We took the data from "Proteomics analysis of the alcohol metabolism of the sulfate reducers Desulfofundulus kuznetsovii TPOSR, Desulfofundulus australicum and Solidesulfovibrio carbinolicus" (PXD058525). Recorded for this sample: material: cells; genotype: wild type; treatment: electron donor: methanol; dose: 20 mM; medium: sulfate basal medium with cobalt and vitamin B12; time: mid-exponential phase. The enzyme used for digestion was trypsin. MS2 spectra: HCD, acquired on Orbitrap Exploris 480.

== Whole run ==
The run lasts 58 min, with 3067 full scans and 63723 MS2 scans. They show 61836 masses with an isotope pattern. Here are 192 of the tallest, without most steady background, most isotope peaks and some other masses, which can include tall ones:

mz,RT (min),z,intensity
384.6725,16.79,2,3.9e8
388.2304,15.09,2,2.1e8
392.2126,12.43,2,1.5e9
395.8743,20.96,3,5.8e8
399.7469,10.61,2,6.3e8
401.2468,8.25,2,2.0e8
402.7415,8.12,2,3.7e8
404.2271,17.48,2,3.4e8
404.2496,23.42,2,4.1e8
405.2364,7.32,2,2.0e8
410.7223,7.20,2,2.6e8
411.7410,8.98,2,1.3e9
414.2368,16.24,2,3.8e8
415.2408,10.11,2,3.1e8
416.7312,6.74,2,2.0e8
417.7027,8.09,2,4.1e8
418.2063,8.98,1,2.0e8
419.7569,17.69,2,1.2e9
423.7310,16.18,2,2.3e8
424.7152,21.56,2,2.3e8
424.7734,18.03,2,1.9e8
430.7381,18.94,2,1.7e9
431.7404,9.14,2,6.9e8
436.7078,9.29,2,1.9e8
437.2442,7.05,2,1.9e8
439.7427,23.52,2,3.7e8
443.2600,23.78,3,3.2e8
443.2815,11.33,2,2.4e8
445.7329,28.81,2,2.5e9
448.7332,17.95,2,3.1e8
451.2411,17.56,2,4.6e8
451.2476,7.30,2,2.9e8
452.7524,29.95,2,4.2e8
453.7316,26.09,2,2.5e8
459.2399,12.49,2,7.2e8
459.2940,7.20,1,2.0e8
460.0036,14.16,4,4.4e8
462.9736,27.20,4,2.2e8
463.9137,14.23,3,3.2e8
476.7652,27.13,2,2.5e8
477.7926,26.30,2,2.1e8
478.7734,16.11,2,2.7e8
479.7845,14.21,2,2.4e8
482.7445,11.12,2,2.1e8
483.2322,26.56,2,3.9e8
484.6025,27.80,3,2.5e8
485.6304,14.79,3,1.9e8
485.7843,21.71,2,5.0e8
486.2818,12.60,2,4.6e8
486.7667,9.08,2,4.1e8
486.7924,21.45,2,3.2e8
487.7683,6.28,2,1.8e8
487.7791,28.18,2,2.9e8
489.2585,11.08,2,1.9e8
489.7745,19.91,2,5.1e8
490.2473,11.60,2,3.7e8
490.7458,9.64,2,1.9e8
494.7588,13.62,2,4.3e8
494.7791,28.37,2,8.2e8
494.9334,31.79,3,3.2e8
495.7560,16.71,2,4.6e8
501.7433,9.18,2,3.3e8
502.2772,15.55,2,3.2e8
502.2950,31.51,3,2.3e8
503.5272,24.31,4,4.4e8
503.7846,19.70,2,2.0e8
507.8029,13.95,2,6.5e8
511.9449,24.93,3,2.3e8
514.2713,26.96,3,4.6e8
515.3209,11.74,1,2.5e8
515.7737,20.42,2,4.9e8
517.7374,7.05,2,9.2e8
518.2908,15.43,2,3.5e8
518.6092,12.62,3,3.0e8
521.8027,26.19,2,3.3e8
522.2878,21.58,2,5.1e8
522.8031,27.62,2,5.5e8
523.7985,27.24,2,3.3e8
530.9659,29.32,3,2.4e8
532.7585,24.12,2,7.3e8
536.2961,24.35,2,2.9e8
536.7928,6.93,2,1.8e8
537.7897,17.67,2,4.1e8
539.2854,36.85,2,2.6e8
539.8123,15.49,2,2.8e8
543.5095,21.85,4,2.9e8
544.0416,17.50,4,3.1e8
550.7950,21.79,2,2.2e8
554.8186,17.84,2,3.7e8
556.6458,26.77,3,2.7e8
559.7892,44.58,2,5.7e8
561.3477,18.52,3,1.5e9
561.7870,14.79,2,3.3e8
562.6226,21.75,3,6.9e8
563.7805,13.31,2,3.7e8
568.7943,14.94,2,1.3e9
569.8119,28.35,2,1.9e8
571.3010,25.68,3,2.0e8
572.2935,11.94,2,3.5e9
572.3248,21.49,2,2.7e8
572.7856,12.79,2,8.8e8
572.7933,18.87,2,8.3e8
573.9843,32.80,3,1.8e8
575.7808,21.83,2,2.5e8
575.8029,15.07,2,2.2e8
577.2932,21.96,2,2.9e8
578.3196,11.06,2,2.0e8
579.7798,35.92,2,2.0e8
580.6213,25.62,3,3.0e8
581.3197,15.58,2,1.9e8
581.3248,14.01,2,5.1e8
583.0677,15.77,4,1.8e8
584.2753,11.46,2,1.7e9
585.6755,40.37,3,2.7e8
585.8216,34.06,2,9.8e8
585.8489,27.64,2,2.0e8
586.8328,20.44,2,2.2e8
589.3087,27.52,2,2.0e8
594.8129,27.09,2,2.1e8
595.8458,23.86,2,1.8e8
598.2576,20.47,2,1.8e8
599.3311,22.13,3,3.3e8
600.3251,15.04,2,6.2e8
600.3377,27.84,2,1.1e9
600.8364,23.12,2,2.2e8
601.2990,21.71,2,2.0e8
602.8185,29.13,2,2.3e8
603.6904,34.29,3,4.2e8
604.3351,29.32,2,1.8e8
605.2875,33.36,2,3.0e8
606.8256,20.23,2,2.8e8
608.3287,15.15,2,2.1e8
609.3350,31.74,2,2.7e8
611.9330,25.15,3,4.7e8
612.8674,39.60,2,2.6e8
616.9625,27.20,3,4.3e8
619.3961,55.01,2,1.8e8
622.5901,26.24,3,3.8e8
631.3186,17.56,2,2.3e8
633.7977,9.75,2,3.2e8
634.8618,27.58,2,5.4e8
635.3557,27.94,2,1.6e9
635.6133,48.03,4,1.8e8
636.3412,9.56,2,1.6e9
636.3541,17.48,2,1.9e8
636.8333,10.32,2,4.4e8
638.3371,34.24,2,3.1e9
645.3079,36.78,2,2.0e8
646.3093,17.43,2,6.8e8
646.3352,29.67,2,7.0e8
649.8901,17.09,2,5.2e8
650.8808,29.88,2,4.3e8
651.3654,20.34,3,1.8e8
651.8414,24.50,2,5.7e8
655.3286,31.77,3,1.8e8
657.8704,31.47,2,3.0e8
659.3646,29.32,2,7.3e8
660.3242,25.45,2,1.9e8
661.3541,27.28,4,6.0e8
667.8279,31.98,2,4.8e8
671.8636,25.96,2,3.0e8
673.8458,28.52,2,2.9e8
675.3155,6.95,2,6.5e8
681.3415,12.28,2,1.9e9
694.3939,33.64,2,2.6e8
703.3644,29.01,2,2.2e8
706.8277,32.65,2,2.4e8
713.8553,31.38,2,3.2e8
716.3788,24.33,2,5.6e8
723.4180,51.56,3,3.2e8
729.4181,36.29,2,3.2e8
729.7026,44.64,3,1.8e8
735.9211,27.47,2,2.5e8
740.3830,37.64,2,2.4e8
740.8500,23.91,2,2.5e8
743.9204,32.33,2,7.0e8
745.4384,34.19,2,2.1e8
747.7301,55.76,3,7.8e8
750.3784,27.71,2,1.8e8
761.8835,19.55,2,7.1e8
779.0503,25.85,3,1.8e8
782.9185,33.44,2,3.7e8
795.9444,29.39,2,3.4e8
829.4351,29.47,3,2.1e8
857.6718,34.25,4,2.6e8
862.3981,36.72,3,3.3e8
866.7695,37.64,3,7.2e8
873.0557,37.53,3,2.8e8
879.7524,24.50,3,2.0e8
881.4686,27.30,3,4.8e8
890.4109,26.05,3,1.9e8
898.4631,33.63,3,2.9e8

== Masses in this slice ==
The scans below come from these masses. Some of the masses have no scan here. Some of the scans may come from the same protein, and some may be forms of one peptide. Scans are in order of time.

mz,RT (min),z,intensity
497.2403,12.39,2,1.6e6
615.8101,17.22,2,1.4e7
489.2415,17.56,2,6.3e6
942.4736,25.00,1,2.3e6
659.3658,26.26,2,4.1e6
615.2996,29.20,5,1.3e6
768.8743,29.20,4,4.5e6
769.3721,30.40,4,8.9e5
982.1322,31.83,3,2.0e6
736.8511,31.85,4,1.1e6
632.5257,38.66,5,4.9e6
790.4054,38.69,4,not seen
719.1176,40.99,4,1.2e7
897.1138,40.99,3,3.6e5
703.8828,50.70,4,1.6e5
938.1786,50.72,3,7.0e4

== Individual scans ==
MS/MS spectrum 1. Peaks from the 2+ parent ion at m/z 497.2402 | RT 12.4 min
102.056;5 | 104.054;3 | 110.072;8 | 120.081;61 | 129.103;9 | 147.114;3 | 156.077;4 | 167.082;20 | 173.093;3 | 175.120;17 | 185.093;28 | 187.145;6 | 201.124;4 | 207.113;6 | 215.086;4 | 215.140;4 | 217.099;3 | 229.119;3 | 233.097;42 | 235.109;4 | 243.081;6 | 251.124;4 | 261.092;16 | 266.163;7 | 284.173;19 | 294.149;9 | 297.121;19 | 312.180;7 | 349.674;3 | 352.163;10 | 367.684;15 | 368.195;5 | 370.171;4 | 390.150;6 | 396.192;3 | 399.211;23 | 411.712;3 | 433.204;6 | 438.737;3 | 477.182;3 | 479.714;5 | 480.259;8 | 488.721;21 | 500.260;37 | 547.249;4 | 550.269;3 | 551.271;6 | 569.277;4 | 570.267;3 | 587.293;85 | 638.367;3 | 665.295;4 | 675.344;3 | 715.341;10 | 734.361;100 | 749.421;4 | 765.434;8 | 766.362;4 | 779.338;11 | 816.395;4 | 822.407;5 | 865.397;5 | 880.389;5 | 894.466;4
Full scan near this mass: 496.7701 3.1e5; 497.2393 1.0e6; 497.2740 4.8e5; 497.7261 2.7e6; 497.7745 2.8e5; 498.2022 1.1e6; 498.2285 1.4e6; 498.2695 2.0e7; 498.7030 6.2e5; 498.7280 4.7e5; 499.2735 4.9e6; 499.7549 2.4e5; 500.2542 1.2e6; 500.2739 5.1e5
Ranked matches:
* LTNDDLM[Oxidation]R (confidence 0.90)
Source protein: Methyl-accepting chemotaxis protein (C3Y92_11605, A0A4P6HL20, Solidesulfovibrio carbinolicus)
Annotation: 104.054 (imm M); 175.120 (y(1)+); 187.145 (a(2)+); 215.140 (b(2)+); 488.721 (parent-NH3++); 550.269 (y(4)+); 665.295 (y(5)+); 715.341 (y(6)-CH4SO+); 779.338 (y(6)+); 880.389 (y(7)+)
Probable second peptide in the scan: EMFSTSHR (2+, m/z 497.73): 261.092 (b(2)+); 312.180 (y(2)+); 399.211 (y(3)+); 500.260 (y(4)+); 587.293 (y(5)+); 734.361 (y(6)+); 865.397 (y(7)+)

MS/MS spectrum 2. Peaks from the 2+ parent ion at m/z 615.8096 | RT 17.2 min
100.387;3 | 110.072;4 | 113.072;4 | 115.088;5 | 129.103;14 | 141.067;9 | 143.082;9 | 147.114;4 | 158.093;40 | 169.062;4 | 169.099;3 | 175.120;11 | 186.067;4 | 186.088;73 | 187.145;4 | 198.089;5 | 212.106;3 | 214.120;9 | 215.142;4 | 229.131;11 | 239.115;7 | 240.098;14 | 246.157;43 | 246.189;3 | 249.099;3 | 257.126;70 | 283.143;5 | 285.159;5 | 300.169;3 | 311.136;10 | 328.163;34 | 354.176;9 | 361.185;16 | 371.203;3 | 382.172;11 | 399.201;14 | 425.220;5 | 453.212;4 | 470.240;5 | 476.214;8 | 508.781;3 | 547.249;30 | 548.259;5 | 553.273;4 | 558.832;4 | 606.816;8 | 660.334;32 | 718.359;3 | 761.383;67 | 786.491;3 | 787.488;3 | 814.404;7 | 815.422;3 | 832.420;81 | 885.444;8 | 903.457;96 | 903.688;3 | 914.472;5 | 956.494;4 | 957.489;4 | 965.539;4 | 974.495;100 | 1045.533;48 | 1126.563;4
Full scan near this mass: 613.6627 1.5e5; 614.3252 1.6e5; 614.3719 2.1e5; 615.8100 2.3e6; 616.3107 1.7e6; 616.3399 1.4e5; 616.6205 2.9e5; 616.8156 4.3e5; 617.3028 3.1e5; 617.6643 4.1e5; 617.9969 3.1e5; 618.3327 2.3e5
Ranked matches:
* NAAAAATLADDAR (confidence 0.99)
Source protein: Methyl-accepting chemotaxis protein (C3Y92_11605, A0A4P6HL20, Solidesulfovibrio carbinolicus)
Annotation: 115.088 (internal AA-CO); 143.082 (internal AA); 158.093 (a(2)+); 169.062 (b(2)-NH3+); 175.120 (y(1)+); 186.088 (b(2)+); 187.145 (internal TL-CO); 214.120 (internal AAA); 215.142 (internal TL); 229.131 (a(3)+); 239.115 (b(3)-H2O+); 240.098 (b(3)-NH3+); 246.157 (y(2)+); 257.126 (b(3)+); 285.159 (internal AAAA); 300.169 (a(4)+); 311.136 (b(4)-NH3+); 328.163 (b(4)+); 361.185 (y(3)+); 371.203 (a(5)+); 382.172 (b(5)-NH3+); 399.201 (b(5)+); 453.212 (b(6)-NH3+); 470.240 (b(6)+); 476.214 (y(4)+); 547.249 (y(5)+); 553.273 (b(7)-H2O+); 660.334 (y(6)+); 761.383 (y(7)+); 814.404 (y(8)-H2O+); 832.420 (y(8)+); 885.444 (y(9)-H2O+); 903.457 (y(9)+); 974.495 (y(10)+); 1045.533 (y(11)+)

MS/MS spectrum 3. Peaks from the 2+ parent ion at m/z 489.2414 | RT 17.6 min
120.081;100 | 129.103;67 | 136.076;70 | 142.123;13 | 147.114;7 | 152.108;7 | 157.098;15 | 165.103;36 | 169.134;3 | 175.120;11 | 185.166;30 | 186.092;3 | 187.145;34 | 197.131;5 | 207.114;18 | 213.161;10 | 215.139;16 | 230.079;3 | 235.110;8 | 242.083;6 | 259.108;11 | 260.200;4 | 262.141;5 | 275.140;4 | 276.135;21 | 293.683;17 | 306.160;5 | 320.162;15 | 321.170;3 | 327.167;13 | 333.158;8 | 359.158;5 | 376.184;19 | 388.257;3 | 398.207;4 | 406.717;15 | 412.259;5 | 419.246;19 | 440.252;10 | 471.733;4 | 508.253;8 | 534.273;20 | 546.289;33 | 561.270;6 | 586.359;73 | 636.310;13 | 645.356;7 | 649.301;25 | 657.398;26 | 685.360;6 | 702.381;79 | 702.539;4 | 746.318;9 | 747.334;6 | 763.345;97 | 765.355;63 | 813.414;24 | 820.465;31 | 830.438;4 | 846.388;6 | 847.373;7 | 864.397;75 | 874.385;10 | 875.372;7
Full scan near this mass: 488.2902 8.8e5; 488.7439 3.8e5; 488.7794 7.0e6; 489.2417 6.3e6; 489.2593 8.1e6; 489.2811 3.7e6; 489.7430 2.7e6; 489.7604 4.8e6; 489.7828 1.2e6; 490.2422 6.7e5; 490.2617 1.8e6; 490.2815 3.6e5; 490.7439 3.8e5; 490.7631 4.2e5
Relative to scan 1, the neutral mass is about 16.00 Da lighter. Shared peaks include scan 1's b(2)+ and y(1)+. Moved by the same mass: scan 1's y(4)+ to 534.273, y(5)+ to 649.301, y(6)+ to 763.345, y(7)+ to 864.397.
Ranked matches:
* LTNDDLMR (confidence 0.99)
Source protein: Methyl-accepting chemotaxis protein (C3Y92_11605, A0A4P6HL20, Solidesulfovibrio carbinolicus)
Annotation: 175.120 (y(1)+); 187.145 (a(2)+); 197.131 (b(2)-H2O+); 215.139 (b(2)+); 306.160 (y(2)+); 419.246 (y(3)+); 534.273 (y(4)+); 649.301 (y(5)+); 746.318 (y(6)-NH3+); 763.345 (y(6)+); 846.388 (y(7)-H2O+); 847.373 (y(7)-NH3+); 864.397 (y(7)+)
Probable second peptide in the scan: FQGVGINDK (2+, m/z 489.26): 147.114 (y(1)+); 262.141 (y(2)+); 276.135 (b(2)+); 333.158 (b(3)+); 376.184 (y(3)+); 546.289 (y(5)+); 645.356 (y(6)+); 702.381 (y(7)+); 830.438 (y(8)+)

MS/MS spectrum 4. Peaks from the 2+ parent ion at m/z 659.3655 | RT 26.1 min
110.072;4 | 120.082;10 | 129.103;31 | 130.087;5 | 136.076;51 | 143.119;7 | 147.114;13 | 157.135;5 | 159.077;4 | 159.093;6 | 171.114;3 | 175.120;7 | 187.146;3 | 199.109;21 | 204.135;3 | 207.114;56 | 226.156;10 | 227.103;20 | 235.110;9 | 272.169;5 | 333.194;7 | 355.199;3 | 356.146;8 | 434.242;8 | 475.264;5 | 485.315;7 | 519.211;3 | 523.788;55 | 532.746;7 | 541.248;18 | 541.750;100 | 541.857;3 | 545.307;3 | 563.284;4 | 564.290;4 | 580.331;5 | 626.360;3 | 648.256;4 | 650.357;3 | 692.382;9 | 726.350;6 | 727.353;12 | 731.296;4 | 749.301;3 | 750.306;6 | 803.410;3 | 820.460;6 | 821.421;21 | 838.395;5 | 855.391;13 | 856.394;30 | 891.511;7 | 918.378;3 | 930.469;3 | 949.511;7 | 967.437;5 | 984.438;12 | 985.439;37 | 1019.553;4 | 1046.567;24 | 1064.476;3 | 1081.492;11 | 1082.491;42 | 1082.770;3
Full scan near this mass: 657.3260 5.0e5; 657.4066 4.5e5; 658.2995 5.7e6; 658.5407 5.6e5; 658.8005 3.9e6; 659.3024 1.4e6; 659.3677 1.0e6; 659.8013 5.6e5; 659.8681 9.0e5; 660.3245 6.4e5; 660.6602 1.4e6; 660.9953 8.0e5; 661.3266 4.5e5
Ranked matches:
* TGLPKEFEAIGR (confidence 0.99)
Source protein: Methyl-accepting chemotaxis protein (C3Y92_11605, A0A4P6HL20, Solidesulfovibrio carbinolicus)
Annotation: 120.082 (imm F); 159.077 (b(2)+); 175.120 (y(1)+); 475.264 (y(8)++); 523.788 (y(9)++); 545.307 (y(5)+); 580.331 (y(10)++); 626.360 (b(6)+); 650.357 (parent-H2O++); 692.382 (y(6)+); 803.410 (y(7)-H2O+); 821.421 (y(7)+); 949.511 (y(8)+); 1046.567 (y(9)+)
Probable second peptide in the scan: AYPEEYETWK (2+, m/z 658.30): 147.114 (y(1)+); 235.110 (b(2)+); 333.194 (y(2)+); 434.242 (y(3)+); 563.284 (y(4)+); 726.350 (y(5)+); 855.391 (y(6)+); 984.438 (y(7)+); 1081.492 (y(8)+)

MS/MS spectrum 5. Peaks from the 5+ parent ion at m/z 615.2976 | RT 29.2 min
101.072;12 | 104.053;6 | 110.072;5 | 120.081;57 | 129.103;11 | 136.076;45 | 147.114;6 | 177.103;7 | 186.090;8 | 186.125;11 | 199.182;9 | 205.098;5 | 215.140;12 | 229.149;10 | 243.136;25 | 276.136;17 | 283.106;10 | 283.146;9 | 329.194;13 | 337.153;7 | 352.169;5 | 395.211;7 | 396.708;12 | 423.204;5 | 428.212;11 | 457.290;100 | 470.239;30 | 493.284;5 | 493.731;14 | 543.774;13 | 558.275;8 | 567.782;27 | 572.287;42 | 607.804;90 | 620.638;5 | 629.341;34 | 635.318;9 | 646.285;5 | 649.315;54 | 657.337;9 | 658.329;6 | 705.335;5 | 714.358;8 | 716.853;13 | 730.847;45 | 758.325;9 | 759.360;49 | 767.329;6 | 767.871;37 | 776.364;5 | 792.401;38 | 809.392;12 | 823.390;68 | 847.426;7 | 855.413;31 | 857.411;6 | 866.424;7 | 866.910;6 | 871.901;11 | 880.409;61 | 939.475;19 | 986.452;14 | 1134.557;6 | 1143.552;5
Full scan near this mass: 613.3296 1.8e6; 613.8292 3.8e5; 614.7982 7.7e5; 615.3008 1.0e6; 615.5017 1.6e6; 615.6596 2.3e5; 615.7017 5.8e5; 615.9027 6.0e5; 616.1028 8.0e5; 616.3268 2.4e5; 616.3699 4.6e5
Ranked matches:
* LIEHSGRPEDYYGQNVAGFFYGDPGRK (confidence 0.90)
Source protein: Methyl-accepting chemotaxis protein (C3Y92_11605, A0A4P6HL20, Solidesulfovibrio carbinolicus)
Annotation: 101.072 (imm Q); 110.072 (imm H); 120.081 (imm F); 129.103 (y(1)-H2O+); 136.076 (imm Y); 147.114 (y(1)+); 177.103 (internal GF-CO); 186.090 (internal GQ); 199.182 (a(2)+); 205.098 (internal GF); 215.140 (internal IE-CO); 229.149 (y(4)++); 243.136 (internal IE); 276.136 (internal AGF); 352.169 (internal GFF); 396.708 (y(7)++); 423.204 (internal AGFF); 457.290 (y(4)+); 470.239 (y(8)++); 493.284 (b(4)+); 543.774 (y(9)++); 567.782 (b(10)++); 572.287 (y(10)++); 607.804 (y(11)++); 629.341 (y(6)+); 649.315 (b(11)++); 657.337 (y(12)++); 714.358 (y(13)++); 730.847 (b(12)++); 759.360 (b(13)++); 792.401 (y(7)+); 823.390 (b(14)++); 871.901 (b(15)-NH3++); 880.409 (b(15)++); 939.475 (y(8)+); 1134.557 (b(10)+); 1143.552 (y(10)+)

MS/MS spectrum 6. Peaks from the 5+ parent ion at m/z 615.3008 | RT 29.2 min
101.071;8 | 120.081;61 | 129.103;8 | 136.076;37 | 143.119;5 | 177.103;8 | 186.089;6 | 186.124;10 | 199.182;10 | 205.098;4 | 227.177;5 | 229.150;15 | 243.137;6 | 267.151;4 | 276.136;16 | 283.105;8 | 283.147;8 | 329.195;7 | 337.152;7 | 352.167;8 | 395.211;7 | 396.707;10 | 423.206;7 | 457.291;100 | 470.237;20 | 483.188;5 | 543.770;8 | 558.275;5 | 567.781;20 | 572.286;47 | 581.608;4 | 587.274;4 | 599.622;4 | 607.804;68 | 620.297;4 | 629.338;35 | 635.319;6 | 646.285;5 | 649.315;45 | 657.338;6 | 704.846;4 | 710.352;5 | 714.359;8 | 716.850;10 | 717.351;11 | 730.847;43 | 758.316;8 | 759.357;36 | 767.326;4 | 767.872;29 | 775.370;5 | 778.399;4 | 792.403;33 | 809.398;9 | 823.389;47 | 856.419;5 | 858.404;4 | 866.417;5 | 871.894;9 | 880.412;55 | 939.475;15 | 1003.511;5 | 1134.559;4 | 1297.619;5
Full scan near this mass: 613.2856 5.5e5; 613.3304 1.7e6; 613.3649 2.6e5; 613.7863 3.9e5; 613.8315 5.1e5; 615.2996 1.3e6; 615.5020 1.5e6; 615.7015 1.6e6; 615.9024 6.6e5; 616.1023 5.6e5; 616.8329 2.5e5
The same precursor as scan 5 and at about the same time. Recurring here: that scan's y(7)++, y(8)+, y(8)++, y(9)++, y(10)++, y(11)++, y(12)++ and y(13)++.
Ranked matches:
* LIEHSGRPEDYYGQNVAGFFYGDPGRK (confidence 0.99)
Source protein: Methyl-accepting chemotaxis protein (C3Y92_11605, A0A4P6HL20, Solidesulfovibrio carbinolicus)
Annotation: 101.071 (imm Q); 120.081 (imm F); 129.103 (y(1)-H2O+); 136.076 (imm Y); 177.103 (internal GF-CO); 186.089 (internal GQ); 199.182 (a(2)+); 205.098 (internal GF); 227.177 (b(2)+); 229.150 (y(4)++); 243.137 (internal IE); 276.136 (internal AGF); 352.167 (internal GFF); 396.707 (y(7)++); 423.206 (internal AGFF); 457.291 (y(4)+); 470.237 (y(8)++); 483.188 (internal FYGD); 543.770 (y(9)++); 567.781 (b(10)++); 572.286 (y(10)++); 587.274 (b(15)+++); 607.804 (y(11)++); 620.297 (b(16)+++); 629.338 (y(6)+); 649.315 (b(11)++); 657.338 (y(12)++); 714.359 (y(13)++); 730.847 (b(12)++); 759.357 (b(13)++); 775.370 (y(7)-NH3+); 778.399 (y(14)++); 792.403 (y(7)+); 823.389 (b(14)++); 871.894 (b(15)-NH3++); 880.412 (b(15)++); 939.475 (y(8)+); 1134.559 (b(10)+); 1297.619 (b(11)+)

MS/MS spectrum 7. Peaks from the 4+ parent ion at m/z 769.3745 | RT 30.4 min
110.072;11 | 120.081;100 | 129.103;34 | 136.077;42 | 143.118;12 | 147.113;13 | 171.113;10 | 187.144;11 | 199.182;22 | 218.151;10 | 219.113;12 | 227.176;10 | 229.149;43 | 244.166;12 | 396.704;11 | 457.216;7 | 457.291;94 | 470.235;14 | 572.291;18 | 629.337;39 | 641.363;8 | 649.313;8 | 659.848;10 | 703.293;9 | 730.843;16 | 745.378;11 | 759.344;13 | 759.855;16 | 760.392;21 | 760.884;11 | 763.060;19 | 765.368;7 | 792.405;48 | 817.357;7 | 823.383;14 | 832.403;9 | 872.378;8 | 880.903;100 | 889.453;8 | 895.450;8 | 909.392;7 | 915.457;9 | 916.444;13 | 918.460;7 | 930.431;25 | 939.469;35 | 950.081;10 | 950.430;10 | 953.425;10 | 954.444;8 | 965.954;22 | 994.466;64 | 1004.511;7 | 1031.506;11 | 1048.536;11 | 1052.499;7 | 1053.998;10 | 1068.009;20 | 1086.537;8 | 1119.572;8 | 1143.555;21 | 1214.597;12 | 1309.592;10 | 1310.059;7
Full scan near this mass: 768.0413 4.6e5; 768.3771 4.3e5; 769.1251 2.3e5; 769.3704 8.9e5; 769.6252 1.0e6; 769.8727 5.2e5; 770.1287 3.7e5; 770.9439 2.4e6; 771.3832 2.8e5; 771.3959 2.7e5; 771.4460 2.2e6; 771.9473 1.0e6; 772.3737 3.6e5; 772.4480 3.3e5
Ranked matches:
* LIEHSGRPEDYYGQN[Deamidated]VAGFFYGDPGRK at M+1 (confidence 0.90)
Source protein: Methyl-accepting chemotaxis protein (C3Y92_11605, A0A4P6HL20, Solidesulfovibrio carbinolicus)
Annotation: 110.072 (imm H); 120.081 (imm F); 129.103 (y(1)-H2O+); 136.077 (imm Y); 143.118 (internal VA-CO); 147.113 (y(1)+); 171.113 (internal VA); 199.182 (a(2)+); 227.176 (b(2)+); 229.149 (y(4)++); 396.704 (y(7)++); 457.291 (y(4)+); 470.235 (y(8)++); 572.291 (y(10)++); 629.337 (y(6)+); 649.313 (b(11)++); 730.843 (b(12)++); 759.344 (b(13)++); 792.405 (y(7)+); 823.383 (b(14)++); 872.378 (b(15)-NH3++); 880.903 (b(15)++); 930.431 (b(16)++); 939.469 (y(8)+); 965.954 (b(17)++); 994.466 (b(18)++); 1068.009 (b(19)++); 1086.537 (y(9)+); 1143.555 (y(10)+); 1214.597 (y(11)+)

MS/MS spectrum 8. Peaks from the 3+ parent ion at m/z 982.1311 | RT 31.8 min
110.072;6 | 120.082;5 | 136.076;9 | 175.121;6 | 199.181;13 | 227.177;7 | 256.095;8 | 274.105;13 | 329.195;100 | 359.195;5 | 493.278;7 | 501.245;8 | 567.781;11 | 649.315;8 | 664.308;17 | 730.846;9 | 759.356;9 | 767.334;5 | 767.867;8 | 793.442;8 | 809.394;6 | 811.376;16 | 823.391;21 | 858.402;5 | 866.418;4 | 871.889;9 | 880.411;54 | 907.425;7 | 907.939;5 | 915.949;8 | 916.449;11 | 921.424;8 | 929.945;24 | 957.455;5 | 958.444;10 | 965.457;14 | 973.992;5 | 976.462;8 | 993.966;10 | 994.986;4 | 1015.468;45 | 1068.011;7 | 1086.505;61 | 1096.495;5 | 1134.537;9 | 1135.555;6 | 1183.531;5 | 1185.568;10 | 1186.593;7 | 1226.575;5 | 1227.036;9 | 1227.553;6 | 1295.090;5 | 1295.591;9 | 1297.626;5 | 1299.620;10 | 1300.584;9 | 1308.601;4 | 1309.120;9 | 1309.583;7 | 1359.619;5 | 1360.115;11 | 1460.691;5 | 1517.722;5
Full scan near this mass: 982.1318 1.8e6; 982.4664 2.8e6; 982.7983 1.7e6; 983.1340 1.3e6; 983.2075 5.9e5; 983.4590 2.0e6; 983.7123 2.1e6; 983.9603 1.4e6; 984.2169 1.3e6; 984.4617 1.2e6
Against scan 5, the neutral mass is about 128.08 Da lighter. Shared peaks include scan 5's b(4)+, b(10)++, b(11)++, b(12)++, b(13)++, b(14)++ and b(15)++. Shifted by that mass: scan 5's y(7)+ to 664.308 (y(6)+ here), y(8)+ to 811.376 (y(7)+ here), y(10)+ to 1015.468 (y(9)+ here).
Ranked matches:
* LIEHSGRPEDYYGQNVAGFFYGDPGR (confidence 0.99)
Source protein: Methyl-accepting chemotaxis protein (C3Y92_11605, A0A4P6HL20, Solidesulfovibrio carbinolicus)
Annotation: 110.072 (imm H); 120.082 (imm F); 136.076 (imm Y); 175.121 (y(1)+); 199.181 (a(2)+); 227.177 (b(2)+); 329.195 (y(3)+); 493.278 (b(4)+); 501.245 (y(5)+); 567.781 (b(10)++); 649.315 (b(11)++); 664.308 (y(6)+); 730.846 (b(12)++); 759.356 (b(13)++); 793.442 (b(7)+); 811.376 (y(7)+); 823.391 (b(14)++); 871.889 (b(15)-NH3++); 880.411 (b(15)++); 921.424 (b(16)-NH3++); 929.945 (b(16)++); 958.444 (y(8)+); 965.457 (b(17)++); 976.462 (parent-NH3+++); 993.966 (b(18)++); 1015.468 (y(9)+); 1086.505 (y(10)+); 1185.568 (y(11)+); 1226.575 (y(22)++); 1295.090 (y(23)++); 1295.591 (y(23)++ isotope); 1297.626 (b(11)+); 1299.620 (y(12)+); 1308.601 (b(23)++); 1359.619 (y(24)++); 1360.115 (y(24)++ isotope); 1460.691 (b(12)+); 1517.722 (b(13)+)

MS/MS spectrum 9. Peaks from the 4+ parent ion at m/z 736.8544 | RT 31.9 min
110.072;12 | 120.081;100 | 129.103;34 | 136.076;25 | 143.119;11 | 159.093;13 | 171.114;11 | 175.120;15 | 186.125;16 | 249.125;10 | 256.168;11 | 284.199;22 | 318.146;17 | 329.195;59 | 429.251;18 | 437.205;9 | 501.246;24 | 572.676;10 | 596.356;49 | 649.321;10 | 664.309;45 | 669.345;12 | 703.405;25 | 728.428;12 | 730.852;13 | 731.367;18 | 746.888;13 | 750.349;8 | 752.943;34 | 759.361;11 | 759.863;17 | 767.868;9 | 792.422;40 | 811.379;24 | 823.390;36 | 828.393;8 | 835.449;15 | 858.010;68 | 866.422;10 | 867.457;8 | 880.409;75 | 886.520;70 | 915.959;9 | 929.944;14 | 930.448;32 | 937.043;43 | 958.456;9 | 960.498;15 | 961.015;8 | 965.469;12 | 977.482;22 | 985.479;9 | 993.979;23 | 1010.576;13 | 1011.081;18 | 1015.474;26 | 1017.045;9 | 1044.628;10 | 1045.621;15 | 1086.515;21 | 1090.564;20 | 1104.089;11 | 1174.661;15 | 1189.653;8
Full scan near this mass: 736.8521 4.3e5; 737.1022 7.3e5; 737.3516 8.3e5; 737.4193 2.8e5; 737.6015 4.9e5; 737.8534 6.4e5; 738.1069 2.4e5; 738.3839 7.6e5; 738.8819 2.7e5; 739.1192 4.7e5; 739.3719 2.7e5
The same neutral mass as scan 8, at another charge and at about the same time. Recurring here: scan 8's y(1)+, y(3)+, y(5)+, y(6)+, y(7)+, y(8)+, y(9)+ and y(10)+.
Ranked matches:
* LIEHSGRPEDYYGQNVAGFFYGDPGR (confidence 0.99)
Source protein: Methyl-accepting chemotaxis protein (C3Y92_11605, A0A4P6HL20, Solidesulfovibrio carbinolicus)
Annotation: 110.072 (imm H); 120.081 (imm F); 136.076 (imm Y); 175.120 (y(1)+); 329.195 (y(3)+); 501.246 (y(5)+); 649.321 (b(11)++); 664.309 (y(6)+); 730.852 (b(12)++); 750.349 (b(13)-H2O++); 759.361 (b(13)++); 759.863 (b(13)++ isotope); 811.379 (y(7)+); 823.390 (b(14)++); 880.409 (b(15)++); 929.944 (b(16)++); 930.448 (b(16)++ isotope); 958.456 (y(8)+); 965.469 (b(17)++); 985.479 (b(18)-NH3++); 993.979 (b(18)++); 1015.474 (y(9)+); 1086.515 (y(10)+)

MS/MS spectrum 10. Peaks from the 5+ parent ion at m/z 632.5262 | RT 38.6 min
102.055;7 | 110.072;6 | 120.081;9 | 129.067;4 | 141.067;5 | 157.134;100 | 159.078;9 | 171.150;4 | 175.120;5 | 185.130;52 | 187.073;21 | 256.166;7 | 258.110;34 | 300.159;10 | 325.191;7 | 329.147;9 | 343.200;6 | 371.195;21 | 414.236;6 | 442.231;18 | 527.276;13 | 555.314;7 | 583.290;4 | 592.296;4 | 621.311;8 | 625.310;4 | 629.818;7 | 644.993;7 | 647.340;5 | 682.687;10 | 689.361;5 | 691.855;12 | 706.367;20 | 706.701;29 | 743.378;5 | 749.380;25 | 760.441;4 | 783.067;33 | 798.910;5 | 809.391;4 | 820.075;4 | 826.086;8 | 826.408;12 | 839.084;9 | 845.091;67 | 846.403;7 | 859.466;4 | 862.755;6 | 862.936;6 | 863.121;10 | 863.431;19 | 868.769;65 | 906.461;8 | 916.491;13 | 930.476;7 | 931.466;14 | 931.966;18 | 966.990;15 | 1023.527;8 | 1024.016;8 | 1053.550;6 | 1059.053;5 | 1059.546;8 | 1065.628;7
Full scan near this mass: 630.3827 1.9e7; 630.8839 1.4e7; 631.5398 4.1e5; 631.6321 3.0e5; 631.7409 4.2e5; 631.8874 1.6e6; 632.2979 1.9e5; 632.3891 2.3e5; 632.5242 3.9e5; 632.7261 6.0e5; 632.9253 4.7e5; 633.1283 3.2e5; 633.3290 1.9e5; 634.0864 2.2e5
Ranked matches:
* AIADALAGETEALAHQVDTVEHGAVEQKER (confidence 0.99)
Source protein: Methyl-accepting chemotaxis protein (C3Y92_11605, A0A4P6HL20, Solidesulfovibrio carbinolicus)
Annotation: 102.055 (imm E); 110.072 (imm H); 129.067 (internal AG); 157.134 (a(2)+); 159.078 (internal AD-CO); 175.120 (y(1)+); 185.130 (b(2)+); 187.073 (internal AD); 256.166 (b(3)+); 258.110 (internal EQ); 300.159 (internal IAD); 343.200 (a(4)+); 371.195 (b(4)+); 414.236 (a(5)+); 442.231 (b(5)+); 527.276 (y(9)++); 555.314 (b(6)+); 583.290 (y(10)-NH3++); 621.311 (y(16)+++); 644.993 (y(17)+++); 682.687 (y(18)+++); 689.361 (y(5)+); 691.855 (y(12)++); 706.367 (y(19)+++); 706.701 (y(19)+++ isotope); 749.380 (y(13)++); 783.067 (y(21)+++); 798.910 (y(14)++); 826.086 (y(22)+++); 845.091 (y(23)+++); 859.466 (y(7)+); 862.936 (y(15)++); 868.769 (y(24)+++); 906.461 (y(25)+++); 916.491 (y(8)+); 930.476 (b(19)-H2O++); 931.466 (y(16)++); 931.966 (y(16)++ isotope); 966.990 (y(17)++); 1023.527 (y(18)++); 1053.550 (y(9)+); 1059.053 (y(19)++); 1059.546 (y(19)++ isotope)

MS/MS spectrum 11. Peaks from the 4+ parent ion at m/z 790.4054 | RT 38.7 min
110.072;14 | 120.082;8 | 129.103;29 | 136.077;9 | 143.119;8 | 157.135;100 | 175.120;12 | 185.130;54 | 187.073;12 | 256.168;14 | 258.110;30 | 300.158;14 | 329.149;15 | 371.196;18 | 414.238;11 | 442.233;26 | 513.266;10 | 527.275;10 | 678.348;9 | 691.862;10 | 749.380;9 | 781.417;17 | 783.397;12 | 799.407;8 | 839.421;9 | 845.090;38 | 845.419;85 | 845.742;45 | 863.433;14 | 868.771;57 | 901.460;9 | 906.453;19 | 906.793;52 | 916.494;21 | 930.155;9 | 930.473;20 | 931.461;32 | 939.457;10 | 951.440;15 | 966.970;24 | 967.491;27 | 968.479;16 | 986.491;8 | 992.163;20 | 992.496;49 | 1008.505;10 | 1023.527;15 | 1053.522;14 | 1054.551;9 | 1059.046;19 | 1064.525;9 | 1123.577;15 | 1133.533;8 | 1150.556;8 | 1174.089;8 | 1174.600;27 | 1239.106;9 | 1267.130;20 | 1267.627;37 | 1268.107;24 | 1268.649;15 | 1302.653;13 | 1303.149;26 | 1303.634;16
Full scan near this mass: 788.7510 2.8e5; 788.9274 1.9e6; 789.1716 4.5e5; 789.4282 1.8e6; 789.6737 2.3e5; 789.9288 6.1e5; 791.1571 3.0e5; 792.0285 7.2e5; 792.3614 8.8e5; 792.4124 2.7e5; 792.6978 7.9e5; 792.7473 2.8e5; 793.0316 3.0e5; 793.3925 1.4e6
The same neutral mass as scan 10, at another charge and at about the same time. The peaks in common include scan 10's y(13)++, y(16)++, y(17)++, y(18)++, y(19)++, y(23)+++, y(24)+++ and y(25)+++.
Ranked matches:
* AIADALAGETEALAHQVDTVEHGAVEQKER (confidence 0.99)
Source protein: Methyl-accepting chemotaxis protein (C3Y92_11605, A0A4P6HL20, Solidesulfovibrio carbinolicus)
Annotation: 110.072 (imm H); 157.135 (a(2)+); 175.120 (y(1)+); 185.130 (b(2)+); 187.073 (internal AD); 256.168 (b(3)+); 258.110 (internal EQ); 300.158 (internal IAD); 371.196 (b(4)+); 414.238 (a(5)+); 442.233 (b(5)+); 527.275 (y(9)++); 691.862 (y(12)++); 749.380 (y(13)++); 845.090 (y(23)+++); 845.419 (y(23)+++ isotope); 868.771 (y(24)+++); 906.453 (y(25)+++); 906.793 (y(25)+++ isotope); 916.494 (y(8)+); 930.155 (y(26)+++); 930.473 (b(19)-H2O++); 931.461 (y(16)++); 939.457 (b(19)++); 966.970 (y(17)++); 968.479 (y(27)+++); 992.163 (y(28)+++); 992.496 (y(28)+++ isotope); 1023.527 (y(18)++); 1053.522 (b(21)++); 1059.046 (y(19)++); 1123.577 (y(20)++); 1150.556 (b(23)++); 1174.089 (y(21)++); 1267.130 (y(23)++); 1267.627 (y(23)++ isotope); 1302.653 (y(24)++); 1303.149 (y(24)++ isotope)

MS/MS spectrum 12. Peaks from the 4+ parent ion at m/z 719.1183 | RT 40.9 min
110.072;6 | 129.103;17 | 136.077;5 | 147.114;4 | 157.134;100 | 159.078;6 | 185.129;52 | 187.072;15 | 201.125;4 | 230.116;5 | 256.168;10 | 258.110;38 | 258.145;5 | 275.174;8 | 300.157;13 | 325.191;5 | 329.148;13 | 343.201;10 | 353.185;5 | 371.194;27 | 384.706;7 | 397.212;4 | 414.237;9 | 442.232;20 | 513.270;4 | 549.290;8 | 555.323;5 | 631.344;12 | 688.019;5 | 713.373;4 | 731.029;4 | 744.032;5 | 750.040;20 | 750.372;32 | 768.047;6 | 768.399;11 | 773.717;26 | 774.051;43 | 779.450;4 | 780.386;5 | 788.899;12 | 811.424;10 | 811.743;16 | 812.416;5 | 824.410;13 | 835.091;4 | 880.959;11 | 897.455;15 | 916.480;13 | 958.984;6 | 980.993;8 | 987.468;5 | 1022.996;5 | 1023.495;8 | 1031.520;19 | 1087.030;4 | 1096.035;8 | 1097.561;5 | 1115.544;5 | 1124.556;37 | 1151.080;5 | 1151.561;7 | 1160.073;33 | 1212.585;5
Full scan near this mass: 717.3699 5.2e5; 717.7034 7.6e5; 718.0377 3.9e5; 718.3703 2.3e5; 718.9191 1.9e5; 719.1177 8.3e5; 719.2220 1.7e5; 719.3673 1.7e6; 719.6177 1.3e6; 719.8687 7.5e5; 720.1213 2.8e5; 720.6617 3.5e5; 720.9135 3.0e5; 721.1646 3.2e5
Compared with scan 11, this peptide measures about 285.15 Da lighter. Recurring here: scan 11's b(2)+, b(3)+, b(4)+ and b(5)+. Moved by the same mass, divided by the ion's charge: scan 11's y(8)+ to 631.344 (y(6)+ here), y(9)++ to 384.706 (y(7)++ here), y(12)++ to 549.290 (y(10)++ here), y(16)++ to 788.899 (y(14)++ here), y(17)++ to 824.410 (y(15)++ here).
Ranked matches:
* AIADALAGETEALAHQVDTVEHGAVEQK (confidence 0.99)
Source protein: Methyl-accepting chemotaxis protein (C3Y92_11605, A0A4P6HL20, Solidesulfovibrio carbinolicus)
Annotation: 110.072 (imm H); 129.103 (y(1)-H2O+); 147.114 (y(1)+); 157.134 (a(2)+); 159.078 (internal AD-CO); 185.129 (b(2)+); 187.072 (internal AD); 201.125 (internal TV); 230.116 (internal EQ-CO); 256.168 (b(3)+); 258.110 (internal EQ); 258.145 (y(2)-NH3+); 275.174 (y(2)+); 300.157 (internal IAD); 343.201 (a(4)+); 353.185 (b(4)-H2O+); 371.194 (b(4)+); 384.706 (y(7)++); 414.237 (a(5)+); 442.232 (b(5)+); 549.290 (y(10)++); 555.323 (b(6)+); 631.344 (y(6)+); 688.019 (y(19)+++); 731.029 (y(20)+++); 750.040 (y(21)+++); 750.372 (y(21)+++ isotope); 768.399 (y(7)+); 773.717 (y(22)+++); 774.051 (y(22)+++ isotope); 780.386 (y(14)-NH3++); 788.899 (y(14)++); 811.424 (y(23)+++); 812.416 (b(9)+); 824.410 (y(15)++); 835.091 (y(24)+++); 880.959 (y(16)++); 897.455 (y(8)+); 916.480 (y(17)++); 980.993 (y(18)++); 1022.996 (y(19)-NH3++); 1023.495 (y(19)-NH3++ isotope); 1031.520 (y(19)++); 1087.030 (y(20)-H2O++); 1096.035 (y(20)++); 1097.561 (y(10)+); 1115.544 (y(21)-H2O++); 1124.556 (y(21)++); 1151.080 (y(22)-H2O++); 1151.561 (y(22)-NH3++); 1160.073 (y(22)++); 1212.585 (y(11)+)

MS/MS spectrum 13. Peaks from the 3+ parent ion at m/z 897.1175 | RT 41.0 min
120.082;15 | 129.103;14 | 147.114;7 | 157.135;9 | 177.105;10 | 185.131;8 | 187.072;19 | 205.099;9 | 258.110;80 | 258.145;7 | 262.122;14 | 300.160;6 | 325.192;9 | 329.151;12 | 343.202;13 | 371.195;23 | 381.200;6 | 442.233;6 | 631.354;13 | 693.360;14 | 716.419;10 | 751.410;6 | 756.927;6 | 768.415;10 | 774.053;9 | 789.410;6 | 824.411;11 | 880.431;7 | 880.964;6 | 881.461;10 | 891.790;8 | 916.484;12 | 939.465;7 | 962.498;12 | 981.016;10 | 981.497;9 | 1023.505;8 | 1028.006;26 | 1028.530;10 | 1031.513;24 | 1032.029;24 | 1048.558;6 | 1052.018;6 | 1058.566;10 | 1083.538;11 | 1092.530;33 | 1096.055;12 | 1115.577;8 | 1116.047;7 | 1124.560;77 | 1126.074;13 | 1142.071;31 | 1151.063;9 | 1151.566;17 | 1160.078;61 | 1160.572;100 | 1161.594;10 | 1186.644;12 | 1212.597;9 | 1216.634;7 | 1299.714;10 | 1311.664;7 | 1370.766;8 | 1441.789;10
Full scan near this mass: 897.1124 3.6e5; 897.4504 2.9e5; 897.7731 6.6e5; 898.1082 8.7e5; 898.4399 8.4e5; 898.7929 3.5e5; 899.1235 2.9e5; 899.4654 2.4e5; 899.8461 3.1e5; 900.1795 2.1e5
Against scan 12, this peptide measures about 184.11 Da lighter. The two peak together, so the shorter may have broken off the longer in the ion source. Shared peaks include scan 12's y(11)+, y(15)++, y(16)++, y(17)++, y(19)++, y(20)++, y(21)++ and y(22)++.
Ranked matches:
* ADALAGETEALAHQVDTVEHGAVEQK (confidence 0.90)
Source protein: Methyl-accepting chemotaxis protein (C3Y92_11605, A0A4P6HL20, Solidesulfovibrio carbinolicus)
Annotation: 129.103 (y(1)-H2O+); 147.114 (y(1)+); 157.135 (internal AL-CO); 185.131 (internal AL); 187.072 (b(2)+); 258.110 (b(3)+); 258.145 (y(2)-NH3+); 300.160 (internal DAL); 343.202 (a(4)+); 371.195 (b(4)+); 442.233 (b(5)+); 631.354 (y(6)+); 768.415 (y(7)+); 824.411 (y(15)++); 880.431 (y(8)-NH3+); 880.964 (y(16)++); 881.461 (y(16)++ isotope); 916.484 (y(17)++); 981.016 (y(18)++); 1031.513 (y(19)++); 1096.055 (y(20)++); 1116.047 (y(21)-NH3++); 1124.560 (y(21)++); 1151.063 (y(22)-H2O++); 1151.566 (y(22)-NH3++); 1160.078 (y(22)++); 1160.572 (y(22)++ isotope); 1212.597 (y(11)+); 1216.634 (y(23)++); 1311.664 (y(12)+)

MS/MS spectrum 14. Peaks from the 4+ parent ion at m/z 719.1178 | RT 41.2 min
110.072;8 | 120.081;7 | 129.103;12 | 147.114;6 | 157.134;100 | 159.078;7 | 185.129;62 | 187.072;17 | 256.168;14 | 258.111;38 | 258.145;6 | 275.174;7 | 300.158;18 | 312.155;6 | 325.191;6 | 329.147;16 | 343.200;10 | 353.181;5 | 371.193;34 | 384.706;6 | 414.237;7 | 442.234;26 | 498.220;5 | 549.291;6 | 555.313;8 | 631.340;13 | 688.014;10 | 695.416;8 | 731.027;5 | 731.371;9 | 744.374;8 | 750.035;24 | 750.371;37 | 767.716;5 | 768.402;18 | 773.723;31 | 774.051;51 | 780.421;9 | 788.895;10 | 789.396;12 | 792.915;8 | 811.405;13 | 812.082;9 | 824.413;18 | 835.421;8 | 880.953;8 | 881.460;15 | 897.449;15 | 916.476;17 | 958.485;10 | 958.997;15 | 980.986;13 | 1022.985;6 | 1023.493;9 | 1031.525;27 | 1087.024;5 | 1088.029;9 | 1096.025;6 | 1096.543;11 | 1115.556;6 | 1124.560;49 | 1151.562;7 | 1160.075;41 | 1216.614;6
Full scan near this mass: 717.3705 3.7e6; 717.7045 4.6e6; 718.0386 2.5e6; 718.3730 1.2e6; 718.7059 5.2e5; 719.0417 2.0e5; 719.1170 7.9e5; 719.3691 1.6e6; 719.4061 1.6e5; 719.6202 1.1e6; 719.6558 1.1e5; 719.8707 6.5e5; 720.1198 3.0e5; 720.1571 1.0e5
Same precursor as scan 12 and at about the same time. Recurring here: that scan's y(19)++, y(19)+++, y(20)++, y(20)+++, y(21)++, y(21)+++, y(22)++ and y(22)+++.
Ranked matches:
* AIADALAGETEALAHQVDTVEHGAVEQK (confidence 0.99)
Source protein: Methyl-accepting chemotaxis protein (C3Y92_11605, A0A4P6HL20, Solidesulfovibrio carbinolicus)
Annotation: 110.072 (imm H); 129.103 (y(1)-H2O+); 147.114 (y(1)+); 157.134 (a(2)+); 159.078 (internal AD-CO); 185.129 (b(2)+); 187.072 (internal AD); 256.168 (b(3)+); 258.111 (internal EQ); 258.145 (y(2)-NH3+); 275.174 (y(2)+); 300.158 (internal IAD); 343.200 (a(4)+); 353.181 (b(4)-H2O+); 371.193 (b(4)+); 384.706 (y(7)++); 414.237 (a(5)+); 442.234 (b(5)+); 549.291 (y(10)++); 555.313 (b(6)+); 631.340 (y(6)+); 688.014 (y(19)+++); 731.027 (y(20)+++); 750.035 (y(21)+++); 750.371 (y(21)+++ isotope); 768.402 (y(7)+); 773.723 (y(22)+++); 774.051 (y(22)+++ isotope); 788.895 (y(14)++); 789.396 (y(14)++ isotope); 811.405 (y(23)+++); 824.413 (y(15)++); 880.953 (y(16)++); 881.460 (y(16)++ isotope); 897.449 (y(8)+); 916.476 (y(17)++); 958.485 (parent+++); 980.986 (y(18)++); 1031.525 (y(19)++); 1087.024 (y(20)-H2O++); 1096.025 (y(20)++); 1115.556 (y(21)-H2O++); 1124.560 (y(21)++); 1151.562 (y(22)-NH3++); 1160.075 (y(22)++); 1216.614 (y(23)++)

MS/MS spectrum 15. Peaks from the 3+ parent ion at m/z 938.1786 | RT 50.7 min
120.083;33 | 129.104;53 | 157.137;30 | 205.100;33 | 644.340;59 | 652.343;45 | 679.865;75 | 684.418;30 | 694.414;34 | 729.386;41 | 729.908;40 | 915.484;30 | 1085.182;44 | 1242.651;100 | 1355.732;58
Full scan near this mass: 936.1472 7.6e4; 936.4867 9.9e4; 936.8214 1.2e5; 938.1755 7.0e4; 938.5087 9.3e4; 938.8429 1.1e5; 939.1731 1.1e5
Ranked matches:
* KKATAGAGMVSDVAAVIGNVNQLAEELR (confidence 0.60)
Source protein: Methyl-accepting chemotaxis protein (C3Y92_11605, A0A4P6HL20, Solidesulfovibrio carbinolicus), if the peptide is right
Annotation: 129.104 (b(2)++); 644.340 (b(14)++); 679.865 (b(15)++); 729.386 (b(16)++); 1242.651 (y(11)+); 1355.732 (y(12)+)

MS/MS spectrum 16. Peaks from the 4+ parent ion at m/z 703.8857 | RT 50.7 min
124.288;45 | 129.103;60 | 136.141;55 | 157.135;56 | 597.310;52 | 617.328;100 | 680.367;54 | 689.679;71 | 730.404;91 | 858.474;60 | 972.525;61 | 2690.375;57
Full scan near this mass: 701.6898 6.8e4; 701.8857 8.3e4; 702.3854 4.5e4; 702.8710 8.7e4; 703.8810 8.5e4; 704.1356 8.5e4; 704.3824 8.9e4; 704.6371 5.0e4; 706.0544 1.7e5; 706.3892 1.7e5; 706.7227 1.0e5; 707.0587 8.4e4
Ranked matches:
* KKATAGAGMVSDVAAVIGNVNQLAEELR (confidence 0.60)
Source protein: Methyl-accepting chemotaxis protein (C3Y92_11605, A0A4P6HL20, Solidesulfovibrio carbinolicus), if the peptide is right
Annotation: 129.103 (b(2)++); 617.328 (y(5)+); 858.474 (y(7)+); 972.525 (y(8)+)

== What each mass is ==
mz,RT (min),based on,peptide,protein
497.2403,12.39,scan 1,LTNDDLM[Oxidation]R,Methyl-accepting chemotaxis protein (A0A4P6HL20)
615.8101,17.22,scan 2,NAAAAATLADDAR,Methyl-accepting chemotaxis protein (A0A4P6HL20)
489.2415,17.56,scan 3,LTNDDLMR,Methyl-accepting chemotaxis protein (A0A4P6HL20)
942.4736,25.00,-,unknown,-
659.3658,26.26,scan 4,TGLPKEFEAIGR,Methyl-accepting chemotaxis protein (A0A4P6HL20)
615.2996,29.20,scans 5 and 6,LIEHSGRPEDYYGQNVAGFFYGDPGRK,Methyl-accepting chemotaxis protein (A0A4P6HL20)
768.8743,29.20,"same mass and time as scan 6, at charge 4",LIEHSGRPEDYYGQNVAGFFYGDPGRK,Methyl-accepting chemotaxis protein (A0A4P6HL20)
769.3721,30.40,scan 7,LIEHSGRPEDYYGQN[Deamidated]VAGFFYGDPGRK at M+1,Methyl-accepting chemotaxis protein (A0A4P6HL20)
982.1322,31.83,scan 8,LIEHSGRPEDYYGQNVAGFFYGDPGR,Methyl-accepting chemotaxis protein (A0A4P6HL20)
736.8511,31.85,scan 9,LIEHSGRPEDYYGQNVAGFFYGDPGR,Methyl-accepting chemotaxis protein (A0A4P6HL20)
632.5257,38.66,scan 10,AIADALAGETEALAHQVDTVEHGAVEQKER,Methyl-accepting chemotaxis protein (A0A4P6HL20)
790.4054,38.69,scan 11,AIADALAGETEALAHQVDTVEHGAVEQKER,Methyl-accepting chemotaxis protein (A0A4P6HL20)
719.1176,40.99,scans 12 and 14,AIADALAGETEALAHQVDTVEHGAVEQK,Methyl-accepting chemotaxis protein (A0A4P6HL20)
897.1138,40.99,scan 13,ADALAGETEALAHQVDTVEHGAVEQK,Methyl-accepting chemotaxis protein (A0A4P6HL20)
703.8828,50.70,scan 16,KKATAGAGMVSDVAAVIGNVNQLAEELR (uncertain),"Methyl-accepting chemotaxis protein (A0A4P6HL20), if the peptide is right"
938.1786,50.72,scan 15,KKATAGAGMVSDVAAVIGNVNQLAEELR (uncertain),"Methyl-accepting chemotaxis protein (A0A4P6HL20), if the peptide is right"

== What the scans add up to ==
- Scans 1, 2, 3, 4, 5, 6, 7, 8, 9, 10, 11, 12, 13 and 14: 8 peptides of Methyl-accepting chemotaxis protein (C3Y92_11605, A0A4P6HL20, Solidesulfovibrio carbinolicus). These scans cover residues 232-243, 281-315, 395-424 and 445-457 of its 675 residues. Scans 15 and 16 may belong here too.